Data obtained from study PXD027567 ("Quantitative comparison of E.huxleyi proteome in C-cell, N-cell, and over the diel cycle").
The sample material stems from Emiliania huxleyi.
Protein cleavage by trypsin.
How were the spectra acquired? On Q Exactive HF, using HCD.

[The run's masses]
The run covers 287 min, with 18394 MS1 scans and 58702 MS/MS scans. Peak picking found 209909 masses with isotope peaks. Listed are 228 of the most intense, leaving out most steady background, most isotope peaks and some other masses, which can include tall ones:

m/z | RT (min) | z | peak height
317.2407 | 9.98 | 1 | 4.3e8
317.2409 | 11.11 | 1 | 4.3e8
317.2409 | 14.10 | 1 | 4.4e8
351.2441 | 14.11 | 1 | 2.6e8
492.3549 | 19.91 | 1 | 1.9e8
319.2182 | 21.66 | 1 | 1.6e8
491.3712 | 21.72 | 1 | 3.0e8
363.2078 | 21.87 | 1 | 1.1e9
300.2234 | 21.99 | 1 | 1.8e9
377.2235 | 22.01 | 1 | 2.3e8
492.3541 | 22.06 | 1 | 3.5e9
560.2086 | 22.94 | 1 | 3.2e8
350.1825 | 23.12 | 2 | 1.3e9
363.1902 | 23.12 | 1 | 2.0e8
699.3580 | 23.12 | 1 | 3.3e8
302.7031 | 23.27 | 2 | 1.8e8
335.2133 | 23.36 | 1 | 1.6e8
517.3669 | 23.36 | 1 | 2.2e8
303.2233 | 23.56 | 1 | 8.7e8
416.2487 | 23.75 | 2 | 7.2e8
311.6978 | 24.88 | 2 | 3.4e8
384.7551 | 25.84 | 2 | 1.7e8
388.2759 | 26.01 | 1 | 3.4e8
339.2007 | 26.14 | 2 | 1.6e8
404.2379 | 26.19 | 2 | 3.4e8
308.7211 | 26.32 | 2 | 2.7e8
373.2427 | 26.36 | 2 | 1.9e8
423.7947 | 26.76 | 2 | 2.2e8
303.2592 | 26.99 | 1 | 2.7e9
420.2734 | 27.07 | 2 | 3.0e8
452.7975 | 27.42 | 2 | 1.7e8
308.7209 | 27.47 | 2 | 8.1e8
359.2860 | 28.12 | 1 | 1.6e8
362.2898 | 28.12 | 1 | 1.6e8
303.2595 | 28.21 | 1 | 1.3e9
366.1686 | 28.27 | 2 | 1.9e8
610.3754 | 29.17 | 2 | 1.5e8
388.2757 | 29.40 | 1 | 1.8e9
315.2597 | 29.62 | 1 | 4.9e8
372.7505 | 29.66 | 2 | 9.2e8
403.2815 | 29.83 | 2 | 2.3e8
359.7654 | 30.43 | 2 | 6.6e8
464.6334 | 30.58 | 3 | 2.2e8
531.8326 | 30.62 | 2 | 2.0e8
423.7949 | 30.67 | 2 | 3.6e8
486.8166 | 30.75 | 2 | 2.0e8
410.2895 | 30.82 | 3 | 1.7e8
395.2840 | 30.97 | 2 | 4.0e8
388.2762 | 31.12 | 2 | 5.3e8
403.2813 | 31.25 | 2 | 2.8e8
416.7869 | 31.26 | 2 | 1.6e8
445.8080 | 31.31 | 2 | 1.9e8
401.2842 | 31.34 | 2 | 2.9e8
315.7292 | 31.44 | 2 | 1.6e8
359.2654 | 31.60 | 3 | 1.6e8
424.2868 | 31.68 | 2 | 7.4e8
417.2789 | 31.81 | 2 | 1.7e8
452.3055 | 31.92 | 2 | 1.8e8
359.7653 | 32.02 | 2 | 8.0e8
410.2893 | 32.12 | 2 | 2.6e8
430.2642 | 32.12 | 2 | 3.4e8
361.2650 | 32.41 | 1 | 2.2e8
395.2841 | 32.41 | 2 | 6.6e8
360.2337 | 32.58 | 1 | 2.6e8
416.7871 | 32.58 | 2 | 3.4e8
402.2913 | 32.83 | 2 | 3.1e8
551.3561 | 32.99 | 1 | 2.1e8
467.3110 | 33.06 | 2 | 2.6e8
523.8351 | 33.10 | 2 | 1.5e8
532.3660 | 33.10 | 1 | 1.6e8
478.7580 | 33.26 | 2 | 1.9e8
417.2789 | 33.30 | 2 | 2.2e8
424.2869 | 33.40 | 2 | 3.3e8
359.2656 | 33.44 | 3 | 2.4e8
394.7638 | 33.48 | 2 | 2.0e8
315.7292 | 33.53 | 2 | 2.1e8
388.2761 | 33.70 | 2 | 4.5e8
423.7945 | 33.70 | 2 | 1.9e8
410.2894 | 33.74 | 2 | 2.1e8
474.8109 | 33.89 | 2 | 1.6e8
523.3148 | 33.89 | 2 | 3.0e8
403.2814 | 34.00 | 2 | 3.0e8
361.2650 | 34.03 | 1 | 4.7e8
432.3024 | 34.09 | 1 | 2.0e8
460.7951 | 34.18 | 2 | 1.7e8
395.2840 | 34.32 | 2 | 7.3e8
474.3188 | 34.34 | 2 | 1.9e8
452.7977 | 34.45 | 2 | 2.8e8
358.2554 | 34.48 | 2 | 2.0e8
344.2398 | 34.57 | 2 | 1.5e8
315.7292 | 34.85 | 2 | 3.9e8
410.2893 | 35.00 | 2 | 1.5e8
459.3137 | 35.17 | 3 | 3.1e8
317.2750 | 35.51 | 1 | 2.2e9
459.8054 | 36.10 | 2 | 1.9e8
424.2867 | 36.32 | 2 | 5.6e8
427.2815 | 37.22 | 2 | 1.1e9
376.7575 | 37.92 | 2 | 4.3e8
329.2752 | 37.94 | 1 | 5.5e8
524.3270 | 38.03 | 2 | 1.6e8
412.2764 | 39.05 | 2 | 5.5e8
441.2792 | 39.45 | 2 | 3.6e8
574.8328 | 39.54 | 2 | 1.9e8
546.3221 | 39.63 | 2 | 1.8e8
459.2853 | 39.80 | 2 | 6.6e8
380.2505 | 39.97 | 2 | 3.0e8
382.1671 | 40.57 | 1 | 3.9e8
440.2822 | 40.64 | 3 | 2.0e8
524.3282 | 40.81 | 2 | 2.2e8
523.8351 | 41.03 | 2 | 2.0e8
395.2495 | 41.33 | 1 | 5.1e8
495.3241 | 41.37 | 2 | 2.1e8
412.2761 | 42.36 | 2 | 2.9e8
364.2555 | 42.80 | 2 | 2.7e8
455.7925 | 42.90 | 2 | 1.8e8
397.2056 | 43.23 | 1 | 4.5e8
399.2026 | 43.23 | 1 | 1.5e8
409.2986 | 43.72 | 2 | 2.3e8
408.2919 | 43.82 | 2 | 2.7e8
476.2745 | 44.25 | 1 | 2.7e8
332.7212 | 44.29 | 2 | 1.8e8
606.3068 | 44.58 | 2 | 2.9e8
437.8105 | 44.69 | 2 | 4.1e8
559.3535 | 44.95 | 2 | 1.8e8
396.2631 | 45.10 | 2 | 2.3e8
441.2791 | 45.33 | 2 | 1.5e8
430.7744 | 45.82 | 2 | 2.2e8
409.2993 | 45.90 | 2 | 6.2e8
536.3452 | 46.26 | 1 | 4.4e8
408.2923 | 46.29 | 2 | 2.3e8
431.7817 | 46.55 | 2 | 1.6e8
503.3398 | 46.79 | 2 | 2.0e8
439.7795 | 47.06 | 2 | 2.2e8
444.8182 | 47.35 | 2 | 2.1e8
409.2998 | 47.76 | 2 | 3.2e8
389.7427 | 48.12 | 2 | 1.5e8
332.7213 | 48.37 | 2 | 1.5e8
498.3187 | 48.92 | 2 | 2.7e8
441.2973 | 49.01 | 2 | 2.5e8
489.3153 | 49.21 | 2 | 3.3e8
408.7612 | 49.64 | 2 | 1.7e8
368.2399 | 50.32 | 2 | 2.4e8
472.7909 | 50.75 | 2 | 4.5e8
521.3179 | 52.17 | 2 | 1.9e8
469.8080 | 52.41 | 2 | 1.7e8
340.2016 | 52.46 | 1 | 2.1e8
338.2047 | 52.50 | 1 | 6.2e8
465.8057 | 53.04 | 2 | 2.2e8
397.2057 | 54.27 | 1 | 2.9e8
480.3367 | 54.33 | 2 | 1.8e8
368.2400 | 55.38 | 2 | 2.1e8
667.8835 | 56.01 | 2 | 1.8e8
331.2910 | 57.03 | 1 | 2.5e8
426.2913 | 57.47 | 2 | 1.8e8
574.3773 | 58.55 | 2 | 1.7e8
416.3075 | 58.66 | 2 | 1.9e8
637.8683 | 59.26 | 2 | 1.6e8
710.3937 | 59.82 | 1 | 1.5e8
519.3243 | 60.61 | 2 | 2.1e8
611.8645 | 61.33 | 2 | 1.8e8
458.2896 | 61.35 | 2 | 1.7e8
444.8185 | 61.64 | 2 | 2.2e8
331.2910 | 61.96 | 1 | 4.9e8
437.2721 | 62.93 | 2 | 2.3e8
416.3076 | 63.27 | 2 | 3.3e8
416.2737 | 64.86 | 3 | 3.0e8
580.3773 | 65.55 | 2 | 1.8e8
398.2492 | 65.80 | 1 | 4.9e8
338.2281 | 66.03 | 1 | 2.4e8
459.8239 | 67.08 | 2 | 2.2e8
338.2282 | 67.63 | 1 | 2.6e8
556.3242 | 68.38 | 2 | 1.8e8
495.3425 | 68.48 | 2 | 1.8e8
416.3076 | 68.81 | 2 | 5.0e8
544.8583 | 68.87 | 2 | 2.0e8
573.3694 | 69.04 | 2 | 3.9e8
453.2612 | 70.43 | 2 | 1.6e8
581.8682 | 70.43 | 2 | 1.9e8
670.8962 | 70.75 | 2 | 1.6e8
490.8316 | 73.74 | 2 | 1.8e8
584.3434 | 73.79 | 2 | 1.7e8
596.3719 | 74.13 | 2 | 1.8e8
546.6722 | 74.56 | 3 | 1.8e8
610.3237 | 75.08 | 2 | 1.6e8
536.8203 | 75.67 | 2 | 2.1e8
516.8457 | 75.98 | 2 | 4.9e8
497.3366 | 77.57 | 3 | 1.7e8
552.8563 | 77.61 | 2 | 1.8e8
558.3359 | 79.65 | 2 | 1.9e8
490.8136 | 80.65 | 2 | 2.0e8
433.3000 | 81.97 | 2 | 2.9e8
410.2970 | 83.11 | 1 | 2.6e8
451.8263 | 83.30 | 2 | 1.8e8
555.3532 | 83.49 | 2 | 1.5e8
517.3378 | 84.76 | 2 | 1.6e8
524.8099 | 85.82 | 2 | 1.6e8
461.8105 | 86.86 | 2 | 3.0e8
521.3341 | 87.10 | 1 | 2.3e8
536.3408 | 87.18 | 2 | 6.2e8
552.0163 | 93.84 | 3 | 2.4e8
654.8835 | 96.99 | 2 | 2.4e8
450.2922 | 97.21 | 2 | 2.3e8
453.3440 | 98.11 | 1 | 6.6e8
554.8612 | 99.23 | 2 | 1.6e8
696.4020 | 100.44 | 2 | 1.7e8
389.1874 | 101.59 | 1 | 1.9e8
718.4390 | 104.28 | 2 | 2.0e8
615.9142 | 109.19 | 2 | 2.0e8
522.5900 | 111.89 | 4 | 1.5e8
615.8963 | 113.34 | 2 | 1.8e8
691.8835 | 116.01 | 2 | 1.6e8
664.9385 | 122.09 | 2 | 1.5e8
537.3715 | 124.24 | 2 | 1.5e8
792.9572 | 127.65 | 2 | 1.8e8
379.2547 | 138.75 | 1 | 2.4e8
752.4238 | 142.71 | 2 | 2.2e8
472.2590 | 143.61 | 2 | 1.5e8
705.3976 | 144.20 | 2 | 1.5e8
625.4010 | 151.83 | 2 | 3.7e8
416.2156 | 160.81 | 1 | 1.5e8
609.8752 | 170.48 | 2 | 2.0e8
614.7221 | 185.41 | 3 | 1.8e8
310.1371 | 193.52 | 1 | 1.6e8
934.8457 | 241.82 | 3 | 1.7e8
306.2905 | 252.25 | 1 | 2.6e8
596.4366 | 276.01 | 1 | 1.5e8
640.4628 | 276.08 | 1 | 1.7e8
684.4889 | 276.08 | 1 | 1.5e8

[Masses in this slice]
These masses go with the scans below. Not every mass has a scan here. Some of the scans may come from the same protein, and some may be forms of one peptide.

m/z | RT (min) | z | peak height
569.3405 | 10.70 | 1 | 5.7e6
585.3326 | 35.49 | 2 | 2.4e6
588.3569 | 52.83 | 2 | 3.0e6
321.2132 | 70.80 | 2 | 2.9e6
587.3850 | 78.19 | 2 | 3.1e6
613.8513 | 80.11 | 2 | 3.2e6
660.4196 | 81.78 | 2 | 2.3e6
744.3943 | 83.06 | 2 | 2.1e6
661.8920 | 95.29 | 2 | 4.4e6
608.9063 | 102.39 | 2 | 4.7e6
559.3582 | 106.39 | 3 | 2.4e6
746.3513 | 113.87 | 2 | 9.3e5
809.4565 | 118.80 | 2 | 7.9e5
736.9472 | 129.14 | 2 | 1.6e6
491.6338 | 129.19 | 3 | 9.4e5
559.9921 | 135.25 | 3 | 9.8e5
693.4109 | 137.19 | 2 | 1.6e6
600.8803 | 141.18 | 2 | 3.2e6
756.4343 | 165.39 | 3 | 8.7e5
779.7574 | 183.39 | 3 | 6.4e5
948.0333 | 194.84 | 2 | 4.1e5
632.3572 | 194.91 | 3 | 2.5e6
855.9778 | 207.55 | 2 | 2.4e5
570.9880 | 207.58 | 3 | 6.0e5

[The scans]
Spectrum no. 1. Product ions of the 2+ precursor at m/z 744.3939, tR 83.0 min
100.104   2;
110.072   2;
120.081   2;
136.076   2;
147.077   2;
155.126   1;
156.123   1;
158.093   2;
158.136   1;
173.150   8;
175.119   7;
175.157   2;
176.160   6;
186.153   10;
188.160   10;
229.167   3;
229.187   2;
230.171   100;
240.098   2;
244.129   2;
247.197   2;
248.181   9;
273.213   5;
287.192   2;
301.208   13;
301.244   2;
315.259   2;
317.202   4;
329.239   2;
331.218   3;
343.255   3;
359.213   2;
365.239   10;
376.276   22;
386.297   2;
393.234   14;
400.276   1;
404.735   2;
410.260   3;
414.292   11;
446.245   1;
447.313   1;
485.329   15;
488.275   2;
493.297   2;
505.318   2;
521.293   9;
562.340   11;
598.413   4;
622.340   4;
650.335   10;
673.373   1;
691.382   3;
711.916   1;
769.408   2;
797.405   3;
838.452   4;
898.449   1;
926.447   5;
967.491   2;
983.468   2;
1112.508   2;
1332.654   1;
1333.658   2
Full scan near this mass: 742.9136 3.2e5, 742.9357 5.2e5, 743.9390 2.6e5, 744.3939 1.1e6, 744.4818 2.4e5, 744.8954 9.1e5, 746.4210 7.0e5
Assignments: 230.171 cleaved tag | 376.276 y1 | 393.234 b1 | 562.340 y3 | 365.239 a1 | 650.335 b3 | 521.293 b2 | 926.447 b5 | 622.340 a3 | 838.452 y5 | 691.382 y4 | 797.405 b4 | 505.318 y2 | 493.297 a2 | 120.081 immonium F | 136.076 immonium Y | 983.468 b6 | 967.491 y6 | 769.408 a4 | 1112.508 b7 | 898.449 a5 | 673.373 y4-H2O
Peptide: (+229.16)-YQEFEGEK(+229.16)
Probability: 99%
Source protein: Uncharacterized protein (EMIHUDRAFT_452238, R1DBW8)

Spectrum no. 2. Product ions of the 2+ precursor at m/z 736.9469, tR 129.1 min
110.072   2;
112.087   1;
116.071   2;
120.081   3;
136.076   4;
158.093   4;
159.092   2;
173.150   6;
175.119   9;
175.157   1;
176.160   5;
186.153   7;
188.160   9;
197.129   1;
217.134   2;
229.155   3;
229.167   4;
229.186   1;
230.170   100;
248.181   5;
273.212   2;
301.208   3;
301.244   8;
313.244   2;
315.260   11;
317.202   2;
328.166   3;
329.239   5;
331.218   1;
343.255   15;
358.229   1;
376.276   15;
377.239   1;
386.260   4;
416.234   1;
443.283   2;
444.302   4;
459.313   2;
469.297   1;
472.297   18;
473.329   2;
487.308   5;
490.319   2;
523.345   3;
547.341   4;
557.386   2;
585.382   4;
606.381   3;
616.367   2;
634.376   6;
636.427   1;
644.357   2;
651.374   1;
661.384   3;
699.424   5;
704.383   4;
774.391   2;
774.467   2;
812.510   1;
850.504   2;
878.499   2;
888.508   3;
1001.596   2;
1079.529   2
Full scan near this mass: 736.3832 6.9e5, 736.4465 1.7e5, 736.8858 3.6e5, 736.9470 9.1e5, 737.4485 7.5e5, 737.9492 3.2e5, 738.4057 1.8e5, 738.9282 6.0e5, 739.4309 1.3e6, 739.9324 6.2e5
Assignments: 230.170 cleaved tag | 472.297 b2 | 376.276 y1 | 343.255 b1 | 315.260 a1 | 699.424 b4 | 585.382 b3 | 547.341 y3 | 444.302 a2 | 661.384 y4 | 888.508 y6 | 644.357 y4-NH3 | 557.386 a3 | 490.319 y2 | 774.467 y5 | 1001.596 y7 | 812.510 b5
Peptide: (+229.16)-IEININGNK(+229.16)
Probability: 99%
Source protein: DEK-C domain-containing protein (EMIHUDRAFT_111354, R1DGK1)

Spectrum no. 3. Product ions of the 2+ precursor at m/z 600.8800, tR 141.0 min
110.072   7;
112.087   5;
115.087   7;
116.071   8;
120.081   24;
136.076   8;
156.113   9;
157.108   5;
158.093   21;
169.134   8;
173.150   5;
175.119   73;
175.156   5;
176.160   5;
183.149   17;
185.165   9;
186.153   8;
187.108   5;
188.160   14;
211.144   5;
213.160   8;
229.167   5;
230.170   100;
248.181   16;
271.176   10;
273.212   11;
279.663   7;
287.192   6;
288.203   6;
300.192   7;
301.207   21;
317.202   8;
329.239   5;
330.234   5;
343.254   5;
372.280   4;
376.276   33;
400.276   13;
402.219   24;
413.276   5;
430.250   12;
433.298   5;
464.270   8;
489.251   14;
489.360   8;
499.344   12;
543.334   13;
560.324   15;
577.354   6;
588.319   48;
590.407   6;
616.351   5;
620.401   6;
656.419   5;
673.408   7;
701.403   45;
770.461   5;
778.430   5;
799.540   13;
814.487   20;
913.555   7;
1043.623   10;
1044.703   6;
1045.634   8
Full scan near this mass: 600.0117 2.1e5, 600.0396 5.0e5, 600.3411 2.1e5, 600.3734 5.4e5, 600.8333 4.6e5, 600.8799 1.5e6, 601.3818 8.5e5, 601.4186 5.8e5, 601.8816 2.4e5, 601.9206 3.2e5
Assignments: 230.170 cleaved tag | 175.119 y1 | 588.319 b4 | 701.403 b5 | 402.219 b2 | 158.093 y1-NH3 | 814.487 b6 | 560.324 a4 | 489.251 b3 | 400.276 y7²⁺ | 799.540 y7 | 271.176 y2-NH3 | 913.555 b7 | 300.192 SVI internal | 673.408 a5 | 287.192 b1 | 288.203 y2 | 413.276 SVII internal | 112.087 immonium R-NH3 | 157.108 y1-H2O
Peptide: (+229.16)-GDSVIIVLR
Probability: 99%
Source protein: Small nuclear ribonucleoprotein Sm D2 (EMIHUDRAFT_439549, R1DZW9)

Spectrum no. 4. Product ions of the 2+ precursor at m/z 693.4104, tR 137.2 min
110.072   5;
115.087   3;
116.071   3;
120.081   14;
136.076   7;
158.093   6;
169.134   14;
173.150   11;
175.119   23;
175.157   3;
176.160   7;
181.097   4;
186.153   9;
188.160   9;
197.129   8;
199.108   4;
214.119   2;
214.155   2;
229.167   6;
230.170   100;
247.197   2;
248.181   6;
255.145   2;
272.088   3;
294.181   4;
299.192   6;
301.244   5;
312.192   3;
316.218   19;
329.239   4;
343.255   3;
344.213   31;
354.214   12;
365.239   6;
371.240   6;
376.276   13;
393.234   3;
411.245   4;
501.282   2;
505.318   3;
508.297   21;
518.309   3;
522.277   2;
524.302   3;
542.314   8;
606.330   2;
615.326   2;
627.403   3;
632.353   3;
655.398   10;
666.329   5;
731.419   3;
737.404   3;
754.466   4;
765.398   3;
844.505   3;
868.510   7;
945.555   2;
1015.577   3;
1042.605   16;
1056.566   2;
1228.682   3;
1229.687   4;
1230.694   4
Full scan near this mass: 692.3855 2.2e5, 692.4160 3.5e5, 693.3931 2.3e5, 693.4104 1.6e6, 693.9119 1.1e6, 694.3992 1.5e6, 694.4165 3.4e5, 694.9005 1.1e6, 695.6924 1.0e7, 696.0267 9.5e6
Assignments: 230.170 cleaved tag | 344.213 b1 | 175.119 y1 | 316.218 a1 | 1042.605 y9 | 120.081 immonium F | 354.214 y3-NH3 | 655.398 b4 | 542.314 b3 | 868.510 b6 | 371.240 y3 | 158.093 y1-NH3 | 754.466 b5 | 294.181 PTI-H2O internal | 844.505 y7 | 524.302 b3-H2O | 627.403 a4 | 312.192 PTI internal | 632.353 y5 | 731.419 y6 | 518.309 y4 | 1015.577 b7 | 501.282 y4-NH3 | 945.555 y8 | 615.326 y5-NH3
Peptide: (+229.16)-NPTIVNFPVR
Probability: 99%
Source protein: Uncharacterized protein (EMIHUDRAFT_461221, R1EQF8)

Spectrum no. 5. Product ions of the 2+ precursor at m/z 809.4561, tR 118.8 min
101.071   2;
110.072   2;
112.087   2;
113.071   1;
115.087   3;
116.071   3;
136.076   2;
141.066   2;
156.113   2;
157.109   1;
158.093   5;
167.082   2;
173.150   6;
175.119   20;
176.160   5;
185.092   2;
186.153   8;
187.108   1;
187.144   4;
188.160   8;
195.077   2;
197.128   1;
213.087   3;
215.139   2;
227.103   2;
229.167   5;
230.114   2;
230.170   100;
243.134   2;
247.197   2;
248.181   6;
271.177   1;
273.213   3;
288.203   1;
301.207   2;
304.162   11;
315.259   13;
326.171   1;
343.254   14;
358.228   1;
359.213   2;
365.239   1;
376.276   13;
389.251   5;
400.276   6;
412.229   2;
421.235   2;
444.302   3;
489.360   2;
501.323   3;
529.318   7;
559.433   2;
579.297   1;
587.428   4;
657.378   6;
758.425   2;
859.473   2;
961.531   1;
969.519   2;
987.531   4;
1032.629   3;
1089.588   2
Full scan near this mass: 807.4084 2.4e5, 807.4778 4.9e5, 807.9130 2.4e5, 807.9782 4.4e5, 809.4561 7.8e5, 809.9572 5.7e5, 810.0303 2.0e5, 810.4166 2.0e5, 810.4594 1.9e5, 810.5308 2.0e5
Assignments: 230.170 cleaved tag | 175.119 y1 | 343.254 b1 | 315.259 a1 | 529.318 b3 | 400.276 b2 | 657.378 b4 | 158.093 y1-NH3 | 389.251 y3 | 987.531 b7 | 501.323 a3 | 112.087 immonium R-NH3 | 969.519 b7-H2O | 101.071 immonium Q | 758.425 b5 | 859.473 b6 | 1089.588 y9 | 271.177 y2-NH3 | 157.109 y1-H2O | 961.531 y8 | 288.203 y2
Peptide: (+229.16)-LGEQTTQLETLR
Probability: 99%
Source protein: NUA/TPR/MLP1-2-like domain-containing protein (EMIHUDRAFT_450545, R1CNT2)

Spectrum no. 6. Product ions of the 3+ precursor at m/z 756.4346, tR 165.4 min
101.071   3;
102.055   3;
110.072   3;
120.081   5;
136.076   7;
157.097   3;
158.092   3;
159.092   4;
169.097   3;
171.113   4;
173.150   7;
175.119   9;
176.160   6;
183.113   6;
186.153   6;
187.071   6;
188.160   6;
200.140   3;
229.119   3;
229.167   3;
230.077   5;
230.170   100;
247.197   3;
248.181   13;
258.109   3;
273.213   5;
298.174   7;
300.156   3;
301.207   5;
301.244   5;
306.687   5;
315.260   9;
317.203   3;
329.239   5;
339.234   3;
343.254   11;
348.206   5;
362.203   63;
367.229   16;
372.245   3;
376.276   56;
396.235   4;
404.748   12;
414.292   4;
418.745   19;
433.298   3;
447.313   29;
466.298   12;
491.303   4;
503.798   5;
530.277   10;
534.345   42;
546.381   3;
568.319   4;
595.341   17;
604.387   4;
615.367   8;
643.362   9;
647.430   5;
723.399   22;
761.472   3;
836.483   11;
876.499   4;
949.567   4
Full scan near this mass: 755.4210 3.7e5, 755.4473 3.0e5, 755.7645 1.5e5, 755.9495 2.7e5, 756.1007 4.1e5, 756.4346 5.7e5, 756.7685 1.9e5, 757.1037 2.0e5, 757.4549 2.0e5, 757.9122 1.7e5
Assignments: 230.170 cleaved tag | 362.203 b4²⁺ | 376.276 y1 | 534.345 y3 | 447.313 y2 | 723.399 b4 | 418.745 b5²⁺ | 595.341 b3 | 367.229 b1 | 466.298 b2 | 836.483 b5 | 298.174 b3²⁺ | 187.071 GE internal | 647.430 y4 | 503.798 b7²⁺ | 230.077 DN internal | 171.113 IG internal | 949.567 b6 | 876.499 y6 | 568.319 b8²⁺ | 339.234 a1 | 157.097 VG internal | 101.071 immonium Q | 300.156 IGE internal | 102.055 immonium E | 110.072 immonium H | 761.472 y5 | 229.119 VE internal | 258.109 EQ internal
Peptide: (+229.16)-HVEQIIGEVGVDNLSAK(+229.16) at M+1
Probability: 99%
Source protein: DEK-C domain-containing protein (EMIHUDRAFT_111354, R1DGK1)

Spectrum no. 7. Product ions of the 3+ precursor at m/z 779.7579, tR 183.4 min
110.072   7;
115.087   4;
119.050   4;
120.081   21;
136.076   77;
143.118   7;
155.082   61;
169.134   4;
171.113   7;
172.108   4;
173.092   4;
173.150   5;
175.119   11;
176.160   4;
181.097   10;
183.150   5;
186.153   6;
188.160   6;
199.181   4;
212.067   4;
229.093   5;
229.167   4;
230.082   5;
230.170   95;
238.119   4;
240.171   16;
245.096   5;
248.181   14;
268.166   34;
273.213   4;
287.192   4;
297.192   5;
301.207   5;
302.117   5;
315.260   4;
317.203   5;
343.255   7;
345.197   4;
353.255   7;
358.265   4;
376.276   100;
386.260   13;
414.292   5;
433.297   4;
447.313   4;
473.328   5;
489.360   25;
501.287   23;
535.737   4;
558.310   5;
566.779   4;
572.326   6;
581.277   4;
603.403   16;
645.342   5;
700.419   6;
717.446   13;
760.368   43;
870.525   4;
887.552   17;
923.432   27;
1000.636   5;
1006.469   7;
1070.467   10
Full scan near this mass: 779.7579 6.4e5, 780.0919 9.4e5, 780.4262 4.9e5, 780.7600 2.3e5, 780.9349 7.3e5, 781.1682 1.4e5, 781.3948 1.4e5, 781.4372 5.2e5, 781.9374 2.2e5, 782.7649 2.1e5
Assignments: 376.276 y1 | 230.170 cleaved tag | 136.076 immonium Y | 155.082 PG internal | 760.368 b6 | 268.166 PGL internal | 923.432 b7 | 489.360 y2 | 501.287 b3 | 887.552 y6 | 603.403 y3 | 717.446 y4 | 386.260 b2 | 1070.467 b8 | 143.118 GL-CO internal | 1006.469 b8-CH4SO | 171.113 GL internal | 700.419 y4-NH3 | 229.093 NN internal | 645.342 b5 | 1000.636 y7 | 245.096 M(+15.99)P internal | 558.310 b4 | 302.117 M(+15.99)PG internal | 287.192 b1 | 870.525 y6-NH3 | 358.265 a2
Peptide: (+229.16)-GVDGSDYM(+15.99)PGLIGLNNIK(+229.16)
Probability: 99%
Source protein: Uncharacterized protein (EMIHUDRAFT_461221, R1EQF8)

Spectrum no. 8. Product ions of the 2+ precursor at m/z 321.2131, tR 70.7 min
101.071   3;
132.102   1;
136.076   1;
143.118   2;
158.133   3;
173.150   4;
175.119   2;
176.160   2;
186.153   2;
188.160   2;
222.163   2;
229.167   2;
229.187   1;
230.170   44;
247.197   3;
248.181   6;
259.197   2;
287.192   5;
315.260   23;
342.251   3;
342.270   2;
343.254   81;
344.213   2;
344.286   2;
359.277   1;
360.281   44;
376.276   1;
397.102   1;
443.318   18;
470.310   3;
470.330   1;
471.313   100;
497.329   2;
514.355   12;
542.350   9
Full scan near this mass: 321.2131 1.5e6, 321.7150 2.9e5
Assignments: none
Peptide: no reliable match

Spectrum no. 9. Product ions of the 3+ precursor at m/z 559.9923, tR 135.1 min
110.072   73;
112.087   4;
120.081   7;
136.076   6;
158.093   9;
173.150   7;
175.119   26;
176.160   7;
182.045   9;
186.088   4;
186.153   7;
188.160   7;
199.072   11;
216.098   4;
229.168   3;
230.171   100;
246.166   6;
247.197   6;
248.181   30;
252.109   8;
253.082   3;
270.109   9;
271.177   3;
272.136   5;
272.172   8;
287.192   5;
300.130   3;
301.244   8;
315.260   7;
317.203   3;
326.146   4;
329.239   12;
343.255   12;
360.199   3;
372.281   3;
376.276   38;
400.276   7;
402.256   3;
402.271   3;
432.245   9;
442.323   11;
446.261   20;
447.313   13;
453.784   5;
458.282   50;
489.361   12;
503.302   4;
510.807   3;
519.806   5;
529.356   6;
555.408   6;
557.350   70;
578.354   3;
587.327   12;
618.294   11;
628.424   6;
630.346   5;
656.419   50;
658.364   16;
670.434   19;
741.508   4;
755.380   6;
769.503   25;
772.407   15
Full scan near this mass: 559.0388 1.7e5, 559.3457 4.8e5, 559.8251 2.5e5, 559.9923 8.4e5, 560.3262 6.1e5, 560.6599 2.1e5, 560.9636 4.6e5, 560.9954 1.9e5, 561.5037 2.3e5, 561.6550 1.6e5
Assignments: 230.171 cleaved tag | 110.072 immonium H | 557.350 b3 | 656.419 b4 | 458.282 b2 | 175.119 y1 | 769.503 b5 | 658.364 y7 | 772.407 y8 | 343.255 b1 | 587.327 y6 | 158.093 y1-NH3 | 252.109 HN internal | 315.260 a1 | 529.356 a3 | 628.424 a4 | 755.380 y8-NH3 | 272.136 y2-NH3 | 453.784 b6²⁺ | 741.508 a5 | 186.088 NA internal | 112.087 immonium R-NH3 | 510.807 b7²⁺ | 360.199 y3 | 300.130 NAGG internal
Peptide: (+229.16)-IDVVIHNAGGIANR
Probability: 99%
Source protein: NAD(P)-binding protein (EMIHUDRAFT_96053, R1C7S9)

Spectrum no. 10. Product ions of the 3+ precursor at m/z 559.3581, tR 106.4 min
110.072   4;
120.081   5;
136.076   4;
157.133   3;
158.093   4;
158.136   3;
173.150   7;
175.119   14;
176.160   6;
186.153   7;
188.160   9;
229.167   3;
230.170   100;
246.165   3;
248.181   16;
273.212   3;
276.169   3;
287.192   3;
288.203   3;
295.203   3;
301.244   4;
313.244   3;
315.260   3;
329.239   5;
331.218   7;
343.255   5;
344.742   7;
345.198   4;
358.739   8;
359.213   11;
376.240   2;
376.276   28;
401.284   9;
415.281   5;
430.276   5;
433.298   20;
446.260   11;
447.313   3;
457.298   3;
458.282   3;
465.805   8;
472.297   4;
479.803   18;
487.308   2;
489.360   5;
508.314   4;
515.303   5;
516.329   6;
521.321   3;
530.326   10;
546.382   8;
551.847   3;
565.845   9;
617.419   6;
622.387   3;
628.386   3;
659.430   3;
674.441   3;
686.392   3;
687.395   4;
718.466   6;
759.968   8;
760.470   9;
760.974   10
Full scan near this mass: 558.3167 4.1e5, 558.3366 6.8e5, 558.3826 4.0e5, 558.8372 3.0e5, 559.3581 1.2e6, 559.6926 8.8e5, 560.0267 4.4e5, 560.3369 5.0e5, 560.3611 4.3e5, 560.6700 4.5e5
Assignments: 230.170 cleaved tag | 376.276 y1 | 433.298 y2 | 479.803 b4²⁺ | 359.213 b1 | 530.326 b5²⁺ | 565.845 b6²⁺ | 546.382 y3 | 358.739 b2²⁺ | 331.218 a1 | 718.466 y5 | 617.419 y4 | 415.281 b3²⁺ | 659.430 y8²⁺ | 622.387 b7²⁺ | 521.321 b5-H2O²⁺
Peptide: (+229.16)-EK(+229.16)LETALGK(+229.16)
Probability: 99%
Source protein: DEK-C domain-containing protein (EMIHUDRAFT_111354, R1DGK1)

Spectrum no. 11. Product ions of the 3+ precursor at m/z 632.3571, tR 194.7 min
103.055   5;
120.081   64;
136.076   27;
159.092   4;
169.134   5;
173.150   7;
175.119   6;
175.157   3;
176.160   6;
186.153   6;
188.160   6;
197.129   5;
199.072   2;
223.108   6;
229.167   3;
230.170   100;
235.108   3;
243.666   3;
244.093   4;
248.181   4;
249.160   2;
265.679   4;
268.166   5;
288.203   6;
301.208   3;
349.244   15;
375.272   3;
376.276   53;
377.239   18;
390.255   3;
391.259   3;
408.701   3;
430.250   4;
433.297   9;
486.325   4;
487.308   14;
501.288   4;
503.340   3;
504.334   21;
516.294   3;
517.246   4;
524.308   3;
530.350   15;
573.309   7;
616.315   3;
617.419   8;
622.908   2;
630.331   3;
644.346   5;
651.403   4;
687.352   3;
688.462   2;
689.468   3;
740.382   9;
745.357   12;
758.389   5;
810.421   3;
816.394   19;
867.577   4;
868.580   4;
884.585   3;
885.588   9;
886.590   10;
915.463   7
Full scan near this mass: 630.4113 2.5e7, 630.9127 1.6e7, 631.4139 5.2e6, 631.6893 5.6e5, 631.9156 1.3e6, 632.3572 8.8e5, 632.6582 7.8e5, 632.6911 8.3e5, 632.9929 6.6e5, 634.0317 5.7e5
Assignments: 230.170 cleaved tag | 376.276 y1 | 136.076 immonium Y | 504.334 y2 | 816.394 b6 | 487.308 y2-NH3 | 745.357 b5 | 617.419 y3 | 915.463 b7 | 501.288 b3 | 430.250 b2 | 486.325 y2-H2O | 301.208 b1 | 630.331 b4
Peptide: (+229.16)-AEAEDAVLSYLQK(+229.16)
Probability: 99%
Source protein: Uncharacterized protein (EMIHUDRAFT_452238, R1DBW8)

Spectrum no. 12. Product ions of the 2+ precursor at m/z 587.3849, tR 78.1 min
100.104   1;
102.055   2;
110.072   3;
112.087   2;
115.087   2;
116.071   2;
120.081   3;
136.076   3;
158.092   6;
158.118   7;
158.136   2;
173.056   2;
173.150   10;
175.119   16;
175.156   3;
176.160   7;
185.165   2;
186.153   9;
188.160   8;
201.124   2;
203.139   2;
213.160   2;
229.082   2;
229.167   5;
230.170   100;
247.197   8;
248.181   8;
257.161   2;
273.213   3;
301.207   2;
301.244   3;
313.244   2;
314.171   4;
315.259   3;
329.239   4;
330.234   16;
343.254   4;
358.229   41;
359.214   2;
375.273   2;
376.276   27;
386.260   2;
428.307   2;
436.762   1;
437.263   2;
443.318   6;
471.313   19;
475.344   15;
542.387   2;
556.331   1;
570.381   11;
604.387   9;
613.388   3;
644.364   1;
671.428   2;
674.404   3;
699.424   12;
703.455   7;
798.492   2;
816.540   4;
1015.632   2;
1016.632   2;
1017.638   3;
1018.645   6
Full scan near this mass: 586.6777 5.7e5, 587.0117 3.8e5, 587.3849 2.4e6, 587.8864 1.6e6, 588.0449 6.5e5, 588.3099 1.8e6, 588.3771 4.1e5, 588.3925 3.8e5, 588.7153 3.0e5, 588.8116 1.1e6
Assignments: 230.170 cleaved tag | 358.229 b2 | 376.276 y1 | 471.313 b3 | 330.234 a2 | 475.344 y2 | 699.424 b5 | 570.381 b4 | 604.387 y3 | 703.455 y4 | 443.318 a3 | 816.540 y5 | 798.492 b6 | 671.428 a5 | 102.055 immonium E | 542.387 a4
Peptide: (+229.16)-GALVEVK(+229.16)
Probability: 98%
Source protein: Uncharacterized protein (EMIHUDRAFT_466244, R1CPI7)

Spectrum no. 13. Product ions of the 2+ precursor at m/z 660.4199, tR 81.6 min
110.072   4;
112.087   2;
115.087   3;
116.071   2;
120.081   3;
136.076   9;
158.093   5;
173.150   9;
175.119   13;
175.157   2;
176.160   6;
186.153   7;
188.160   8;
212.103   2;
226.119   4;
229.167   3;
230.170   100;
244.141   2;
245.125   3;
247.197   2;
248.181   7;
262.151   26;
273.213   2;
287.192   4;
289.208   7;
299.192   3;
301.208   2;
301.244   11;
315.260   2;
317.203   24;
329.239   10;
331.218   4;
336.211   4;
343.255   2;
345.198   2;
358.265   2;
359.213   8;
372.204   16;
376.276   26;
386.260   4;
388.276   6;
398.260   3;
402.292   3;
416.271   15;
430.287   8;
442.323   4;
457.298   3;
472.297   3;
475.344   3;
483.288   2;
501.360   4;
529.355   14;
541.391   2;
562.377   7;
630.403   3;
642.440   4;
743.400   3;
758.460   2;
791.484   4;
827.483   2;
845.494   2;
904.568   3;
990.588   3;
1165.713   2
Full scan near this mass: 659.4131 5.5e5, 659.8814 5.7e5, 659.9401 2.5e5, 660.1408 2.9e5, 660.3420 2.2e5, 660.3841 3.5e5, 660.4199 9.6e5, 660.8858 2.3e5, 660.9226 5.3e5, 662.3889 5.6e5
Assignments: 230.170 cleaved tag | 376.276 y1 | 317.203 b1 | 416.271 b2 | 529.355 b3 | 289.208 a1 | 562.377 y3 | 388.276 a2 | 501.360 a3 | 791.484 y5 | 475.344 y2 | 630.403 b4 | 398.260 b2-H2O | 904.568 y6 | 845.494 b6 | 758.460 b5 | 358.265 y1-H2O | 827.483 b6-H2O
Peptide: (+229.16)-SVLTQSVK(+229.16)
Probability: 99%
Source protein: Small nuclear ribonucleoprotein Sm D2 (EMIHUDRAFT_439549, R1DZW9)

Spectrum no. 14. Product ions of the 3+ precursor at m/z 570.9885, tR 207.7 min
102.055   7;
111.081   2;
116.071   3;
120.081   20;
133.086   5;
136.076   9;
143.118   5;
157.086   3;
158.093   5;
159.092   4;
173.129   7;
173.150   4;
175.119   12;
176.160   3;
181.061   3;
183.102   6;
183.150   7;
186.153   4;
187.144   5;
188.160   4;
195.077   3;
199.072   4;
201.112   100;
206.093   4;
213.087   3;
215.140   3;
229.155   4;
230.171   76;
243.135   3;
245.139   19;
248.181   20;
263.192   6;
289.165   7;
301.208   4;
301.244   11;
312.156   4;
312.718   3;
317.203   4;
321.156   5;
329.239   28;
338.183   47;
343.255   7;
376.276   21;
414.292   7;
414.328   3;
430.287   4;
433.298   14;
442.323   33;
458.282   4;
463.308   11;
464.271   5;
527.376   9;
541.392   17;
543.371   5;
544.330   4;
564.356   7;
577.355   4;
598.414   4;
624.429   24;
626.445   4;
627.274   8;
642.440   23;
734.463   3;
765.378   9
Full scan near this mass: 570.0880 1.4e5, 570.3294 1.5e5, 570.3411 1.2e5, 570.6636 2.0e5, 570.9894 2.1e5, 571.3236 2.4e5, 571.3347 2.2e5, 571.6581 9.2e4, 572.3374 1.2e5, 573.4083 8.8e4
Assignments: 230.171 cleaved tag | 338.183 y2 | 442.323 b2 | 329.239 b1 | 624.429 b4-H2O | 642.440 b4 | 541.392 b3 | 175.119 y1 | 301.244 a1 | 136.076 immonium Y | 627.274 y5 | 102.055 immonium E | 321.156 y2-NH3 | 158.093 y1-NH3 | 414.328 a2
Peptide: (+229.16)-VLVTIESLSSDYR
Probability: 95%
Source protein: Uncharacterized protein (EMIHUDRAFT_452238, R1DBW8)

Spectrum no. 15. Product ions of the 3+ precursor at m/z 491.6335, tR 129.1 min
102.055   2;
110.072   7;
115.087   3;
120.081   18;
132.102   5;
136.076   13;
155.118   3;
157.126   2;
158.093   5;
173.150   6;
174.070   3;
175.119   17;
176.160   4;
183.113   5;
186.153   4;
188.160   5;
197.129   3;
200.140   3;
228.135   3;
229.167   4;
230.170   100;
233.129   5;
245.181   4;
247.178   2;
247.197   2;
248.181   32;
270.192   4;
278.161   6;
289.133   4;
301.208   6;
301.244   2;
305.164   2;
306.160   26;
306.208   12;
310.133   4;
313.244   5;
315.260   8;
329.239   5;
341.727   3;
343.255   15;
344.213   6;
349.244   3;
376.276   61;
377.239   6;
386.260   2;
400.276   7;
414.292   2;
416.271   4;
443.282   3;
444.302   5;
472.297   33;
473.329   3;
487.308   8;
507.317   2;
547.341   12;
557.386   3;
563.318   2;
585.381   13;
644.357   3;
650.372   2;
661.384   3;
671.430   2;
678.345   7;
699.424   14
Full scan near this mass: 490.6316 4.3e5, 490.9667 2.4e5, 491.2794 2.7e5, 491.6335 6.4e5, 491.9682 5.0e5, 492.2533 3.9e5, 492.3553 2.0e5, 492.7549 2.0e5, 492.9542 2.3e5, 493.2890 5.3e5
Same neutral mass as scan 2, in a different charge state and at about the same time. Recurring here: scan 2's b1, b2, b3, b4, y1, y3 and y4.
Assignments: 230.170 cleaved tag | 376.276 y1 | 472.297 b2 | 343.255 b1 | 699.424 b4 | 585.381 b3 | 547.341 y3 | 315.260 a1 | 444.302 a2 | 644.357 y4-NH3 | 661.384 y4 | 557.386 a3 | 671.430 a4 | 102.055 immonium E
Peptide: (+229.16)-IEININGNK(+229.16)
Probability: 99%
Source protein: DEK-C domain-containing protein (EMIHUDRAFT_111354, R1DGK1)

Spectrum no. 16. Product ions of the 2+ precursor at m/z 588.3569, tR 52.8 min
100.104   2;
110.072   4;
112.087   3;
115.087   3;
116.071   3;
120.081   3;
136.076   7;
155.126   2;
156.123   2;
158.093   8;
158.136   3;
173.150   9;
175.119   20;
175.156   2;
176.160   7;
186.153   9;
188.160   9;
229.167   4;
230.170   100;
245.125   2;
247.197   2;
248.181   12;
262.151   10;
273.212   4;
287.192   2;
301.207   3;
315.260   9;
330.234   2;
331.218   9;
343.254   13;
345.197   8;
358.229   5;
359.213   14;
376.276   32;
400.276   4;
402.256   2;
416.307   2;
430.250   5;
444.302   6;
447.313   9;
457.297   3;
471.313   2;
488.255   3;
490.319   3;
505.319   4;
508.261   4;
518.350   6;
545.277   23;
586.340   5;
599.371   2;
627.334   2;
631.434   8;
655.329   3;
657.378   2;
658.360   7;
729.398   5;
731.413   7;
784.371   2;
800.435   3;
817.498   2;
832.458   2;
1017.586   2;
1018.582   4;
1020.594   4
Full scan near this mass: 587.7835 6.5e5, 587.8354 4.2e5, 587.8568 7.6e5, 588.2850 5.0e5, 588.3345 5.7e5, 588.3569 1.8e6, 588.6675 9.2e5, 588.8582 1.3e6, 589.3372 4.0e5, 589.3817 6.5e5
Assignments: 230.170 cleaved tag | 376.276 y1 | 545.277 b3 | 359.213 b1 | 331.218 a1 | 447.313 y2 | 631.434 y4 | 658.360 b4 | 518.350 y3 | 729.398 b5 | 430.250 b2 | 800.435 b6 | 817.498 y6 | 402.256 a2
Peptide: (+229.16)-EADLAAK(+229.16)
Probability: 85%
Source protein: Uncharacterized protein (EMIHUDRAFT_120002, R1DW76)

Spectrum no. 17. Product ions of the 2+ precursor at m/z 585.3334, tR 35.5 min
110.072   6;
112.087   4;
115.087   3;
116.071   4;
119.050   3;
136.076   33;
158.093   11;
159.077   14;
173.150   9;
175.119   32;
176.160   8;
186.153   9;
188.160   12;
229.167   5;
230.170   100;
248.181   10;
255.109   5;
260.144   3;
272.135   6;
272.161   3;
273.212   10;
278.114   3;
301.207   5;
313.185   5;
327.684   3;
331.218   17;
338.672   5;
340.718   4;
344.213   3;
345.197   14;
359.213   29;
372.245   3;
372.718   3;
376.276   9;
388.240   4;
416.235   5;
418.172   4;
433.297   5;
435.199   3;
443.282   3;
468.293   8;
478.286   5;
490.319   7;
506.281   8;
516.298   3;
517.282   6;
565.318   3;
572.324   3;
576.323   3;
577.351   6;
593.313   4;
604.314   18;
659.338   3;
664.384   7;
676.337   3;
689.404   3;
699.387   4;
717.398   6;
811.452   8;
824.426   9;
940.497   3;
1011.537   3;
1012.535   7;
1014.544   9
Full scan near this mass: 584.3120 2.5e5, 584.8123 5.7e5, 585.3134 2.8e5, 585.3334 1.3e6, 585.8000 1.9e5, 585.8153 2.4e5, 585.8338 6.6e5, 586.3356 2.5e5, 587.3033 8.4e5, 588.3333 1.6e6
Assignments: 230.170 cleaved tag | 359.213 b1 | 331.218 a1 | 376.276 y1 | 506.281 b2 | 811.452 y6 | 664.384 y5 | 490.319 y3 | 577.351 y4 | 433.297 y2 | 478.286 a2 | 593.313 b3 | 576.323 precursor-H2O²⁺ | 565.318 a3
Peptide: (+229.16)-EFSSGGK(+229.16)
Probability: 99%
Source protein: DEK-C domain-containing protein (EMIHUDRAFT_111354, R1DGK1)
Another precursor seems to contribute: (+229.16)-DATSIYNR (2+), giving 175.119 y1 | 416.235 b2 | 517.282 b3 | 604.314 b4 | 717.398 b5 | 824.426 y7

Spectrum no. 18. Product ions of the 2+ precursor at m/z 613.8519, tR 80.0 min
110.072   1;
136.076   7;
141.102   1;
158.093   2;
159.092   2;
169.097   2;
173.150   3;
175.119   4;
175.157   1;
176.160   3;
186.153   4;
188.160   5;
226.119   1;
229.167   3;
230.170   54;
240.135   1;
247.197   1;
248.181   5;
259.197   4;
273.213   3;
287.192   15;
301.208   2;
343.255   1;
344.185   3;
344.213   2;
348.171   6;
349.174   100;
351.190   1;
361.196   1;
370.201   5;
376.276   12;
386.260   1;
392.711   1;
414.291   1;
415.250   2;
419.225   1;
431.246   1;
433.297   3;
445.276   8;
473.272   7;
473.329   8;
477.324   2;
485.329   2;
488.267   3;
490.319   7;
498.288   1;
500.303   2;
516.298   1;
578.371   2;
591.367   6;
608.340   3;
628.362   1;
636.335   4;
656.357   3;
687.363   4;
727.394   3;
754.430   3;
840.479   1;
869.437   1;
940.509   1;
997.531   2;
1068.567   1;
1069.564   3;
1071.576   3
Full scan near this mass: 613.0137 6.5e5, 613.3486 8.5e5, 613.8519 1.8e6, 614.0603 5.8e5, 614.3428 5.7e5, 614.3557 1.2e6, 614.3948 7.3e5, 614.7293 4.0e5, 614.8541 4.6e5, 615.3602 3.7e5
Assignments: 230.170 cleaved tag | 287.192 b1 | 376.276 y1 | 445.276 a2 | 136.076 immonium Y | 473.272 b2 | 490.319 y3 | 591.367 y4 | 259.197 a1 | 636.335 b3 | 754.430 y5 | 608.340 a3 | 433.297 y2 | 159.092 immonium W | 940.509 y6
Peptide: (+229.16)-GWYTGGK(+229.16)
Probability: 99%
Source protein: DEK-C domain-containing protein (EMIHUDRAFT_111354, R1DGK1)

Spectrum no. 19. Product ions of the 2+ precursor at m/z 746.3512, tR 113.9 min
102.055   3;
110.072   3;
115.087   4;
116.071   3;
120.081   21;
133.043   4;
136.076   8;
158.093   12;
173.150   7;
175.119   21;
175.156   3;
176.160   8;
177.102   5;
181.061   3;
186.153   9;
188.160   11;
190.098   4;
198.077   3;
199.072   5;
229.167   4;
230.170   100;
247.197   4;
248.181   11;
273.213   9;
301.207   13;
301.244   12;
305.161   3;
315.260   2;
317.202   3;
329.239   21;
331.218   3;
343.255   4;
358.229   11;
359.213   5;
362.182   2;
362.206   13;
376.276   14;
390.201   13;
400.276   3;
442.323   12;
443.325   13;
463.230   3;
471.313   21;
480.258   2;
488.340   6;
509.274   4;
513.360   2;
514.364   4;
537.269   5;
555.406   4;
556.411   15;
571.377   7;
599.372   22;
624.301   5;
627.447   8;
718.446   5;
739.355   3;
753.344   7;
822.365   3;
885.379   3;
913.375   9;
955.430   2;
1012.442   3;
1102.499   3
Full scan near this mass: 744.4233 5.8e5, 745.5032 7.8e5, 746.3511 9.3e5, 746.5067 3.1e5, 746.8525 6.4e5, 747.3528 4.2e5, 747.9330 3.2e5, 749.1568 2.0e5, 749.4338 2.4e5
Assignments: 230.170 cleaved tag | 175.119 y1 | 120.081 immonium F | 362.206 a1 | 390.201 b1 | 158.093 y1-NH3 | 913.375 b5 | 753.344 b4 | 537.269 b2 | 624.301 b3 | 133.043 immonium C(cam) | 509.274 a2 | 885.379 a5 | 305.161 y2-NH3 | 739.355 y6 | 1102.499 y9 | 102.055 immonium E | 463.230 y4-NH3 | 1012.442 b6 | 362.182 y3-NH3 | 955.430 y8 | 480.258 y4
Peptide: (+229.16)-C(+57.02)FSEC(+57.02)VTGFR
Probability: 99%
Source protein: Mitochondrial import inner membrane translocase subunit (EMIHUDRAFT_212375, R1B8S4)

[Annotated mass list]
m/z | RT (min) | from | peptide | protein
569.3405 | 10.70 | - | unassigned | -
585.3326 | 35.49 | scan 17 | (+229.16)-EFSSGGK(+229.16) | DEK-C domain-containing protein (R1DGK1)
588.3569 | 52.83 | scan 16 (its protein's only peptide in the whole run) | (+229.16)-EADLAAK(+229.16) | Uncharacterized protein (R1DW76) (rests on one peptide)
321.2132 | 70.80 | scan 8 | unassigned | -
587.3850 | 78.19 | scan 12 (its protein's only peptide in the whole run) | (+229.16)-GALVEVK(+229.16) | Uncharacterized protein (R1CPI7) (rests on one peptide)
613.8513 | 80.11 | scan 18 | (+229.16)-GWYTGGK(+229.16) | DEK-C domain-containing protein (R1DGK1)
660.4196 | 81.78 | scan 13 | (+229.16)-SVLTQSVK(+229.16) | Small nuclear ribonucleoprotein Sm D2 (R1DZW9)
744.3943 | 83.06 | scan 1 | (+229.16)-YQEFEGEK(+229.16) | Uncharacterized protein (R1DBW8)
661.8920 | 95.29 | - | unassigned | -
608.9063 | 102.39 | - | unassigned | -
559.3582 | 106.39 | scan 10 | (+229.16)-EK(+229.16)LETALGK(+229.16) | DEK-C domain-containing protein (R1DGK1)
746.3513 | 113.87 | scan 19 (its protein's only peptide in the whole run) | (+229.16)-C(+57.02)FSEC(+57.02)VTGFR | Mitochondrial import inner membrane translocase subunit (R1B8S4) (rests on one peptide)
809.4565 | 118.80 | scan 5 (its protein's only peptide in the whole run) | (+229.16)-LGEQTTQLETLR | NUA/TPR/MLP1-2-like domain-containing protein (R1CNT2) (rests on one peptide)
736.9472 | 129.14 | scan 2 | (+229.16)-IEININGNK(+229.16) | DEK-C domain-containing protein (R1DGK1)
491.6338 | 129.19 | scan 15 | (+229.16)-IEININGNK(+229.16) | DEK-C domain-containing protein (R1DGK1)
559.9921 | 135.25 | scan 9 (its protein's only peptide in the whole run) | (+229.16)-IDVVIHNAGGIANR | NAD(P)-binding protein (R1C7S9) (rests on one peptide)
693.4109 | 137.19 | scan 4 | (+229.16)-NPTIVNFPVR | Uncharacterized protein (R1EQF8)
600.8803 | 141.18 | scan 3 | (+229.16)-GDSVIIVLR | Small nuclear ribonucleoprotein Sm D2 (R1DZW9)
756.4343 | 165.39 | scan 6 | (+229.16)-HVEQIIGEVGVDNLSAK(+229.16) at M+1 | DEK-C domain-containing protein (R1DGK1)
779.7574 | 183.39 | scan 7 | (+229.16)-GVDGSDYM(+15.99)PGLIGLNNIK(+229.16) | Uncharacterized protein (R1EQF8)
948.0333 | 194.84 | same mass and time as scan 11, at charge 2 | (+229.16)-AEAEDAVLSYLQK(+229.16) | Uncharacterized protein (R1DBW8)
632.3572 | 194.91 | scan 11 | (+229.16)-AEAEDAVLSYLQK(+229.16) | Uncharacterized protein (R1DBW8)
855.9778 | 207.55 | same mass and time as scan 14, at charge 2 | (+229.16)-VLVTIESLSSDYR | Uncharacterized protein (R1DBW8)
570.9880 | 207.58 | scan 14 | (+229.16)-VLVTIESLSSDYR | Uncharacterized protein (R1DBW8)

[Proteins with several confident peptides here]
- Scans 1, 11 and 14: 3 peptides of Uncharacterized protein (EMIHUDRAFT_452238, R1DBW8). These scans cover residues 74-86, 118-125 and 131-143 of its 204 residues.
- Scans 2, 6, 10, 15, 17 and 18: 5 peptides of DEK-C domain-containing protein (EMIHUDRAFT_111354, R1DGK1). These scans cover residues 24-40, 44-52, 152-160 and 167-180 of its 205 residues.
- Scans 3 and 13: 2 peptides of Small nuclear ribonucleoprotein Sm D2 (EMIHUDRAFT_439549, R1DZW9). These scans cover residues 26-33 and 99-107 of its 110 residues.
- Scans 4 and 7: 2 peptides of Uncharacterized protein (EMIHUDRAFT_461221, R1EQF8). These scans cover residues 123-140 and 359-368 of its 451 residues.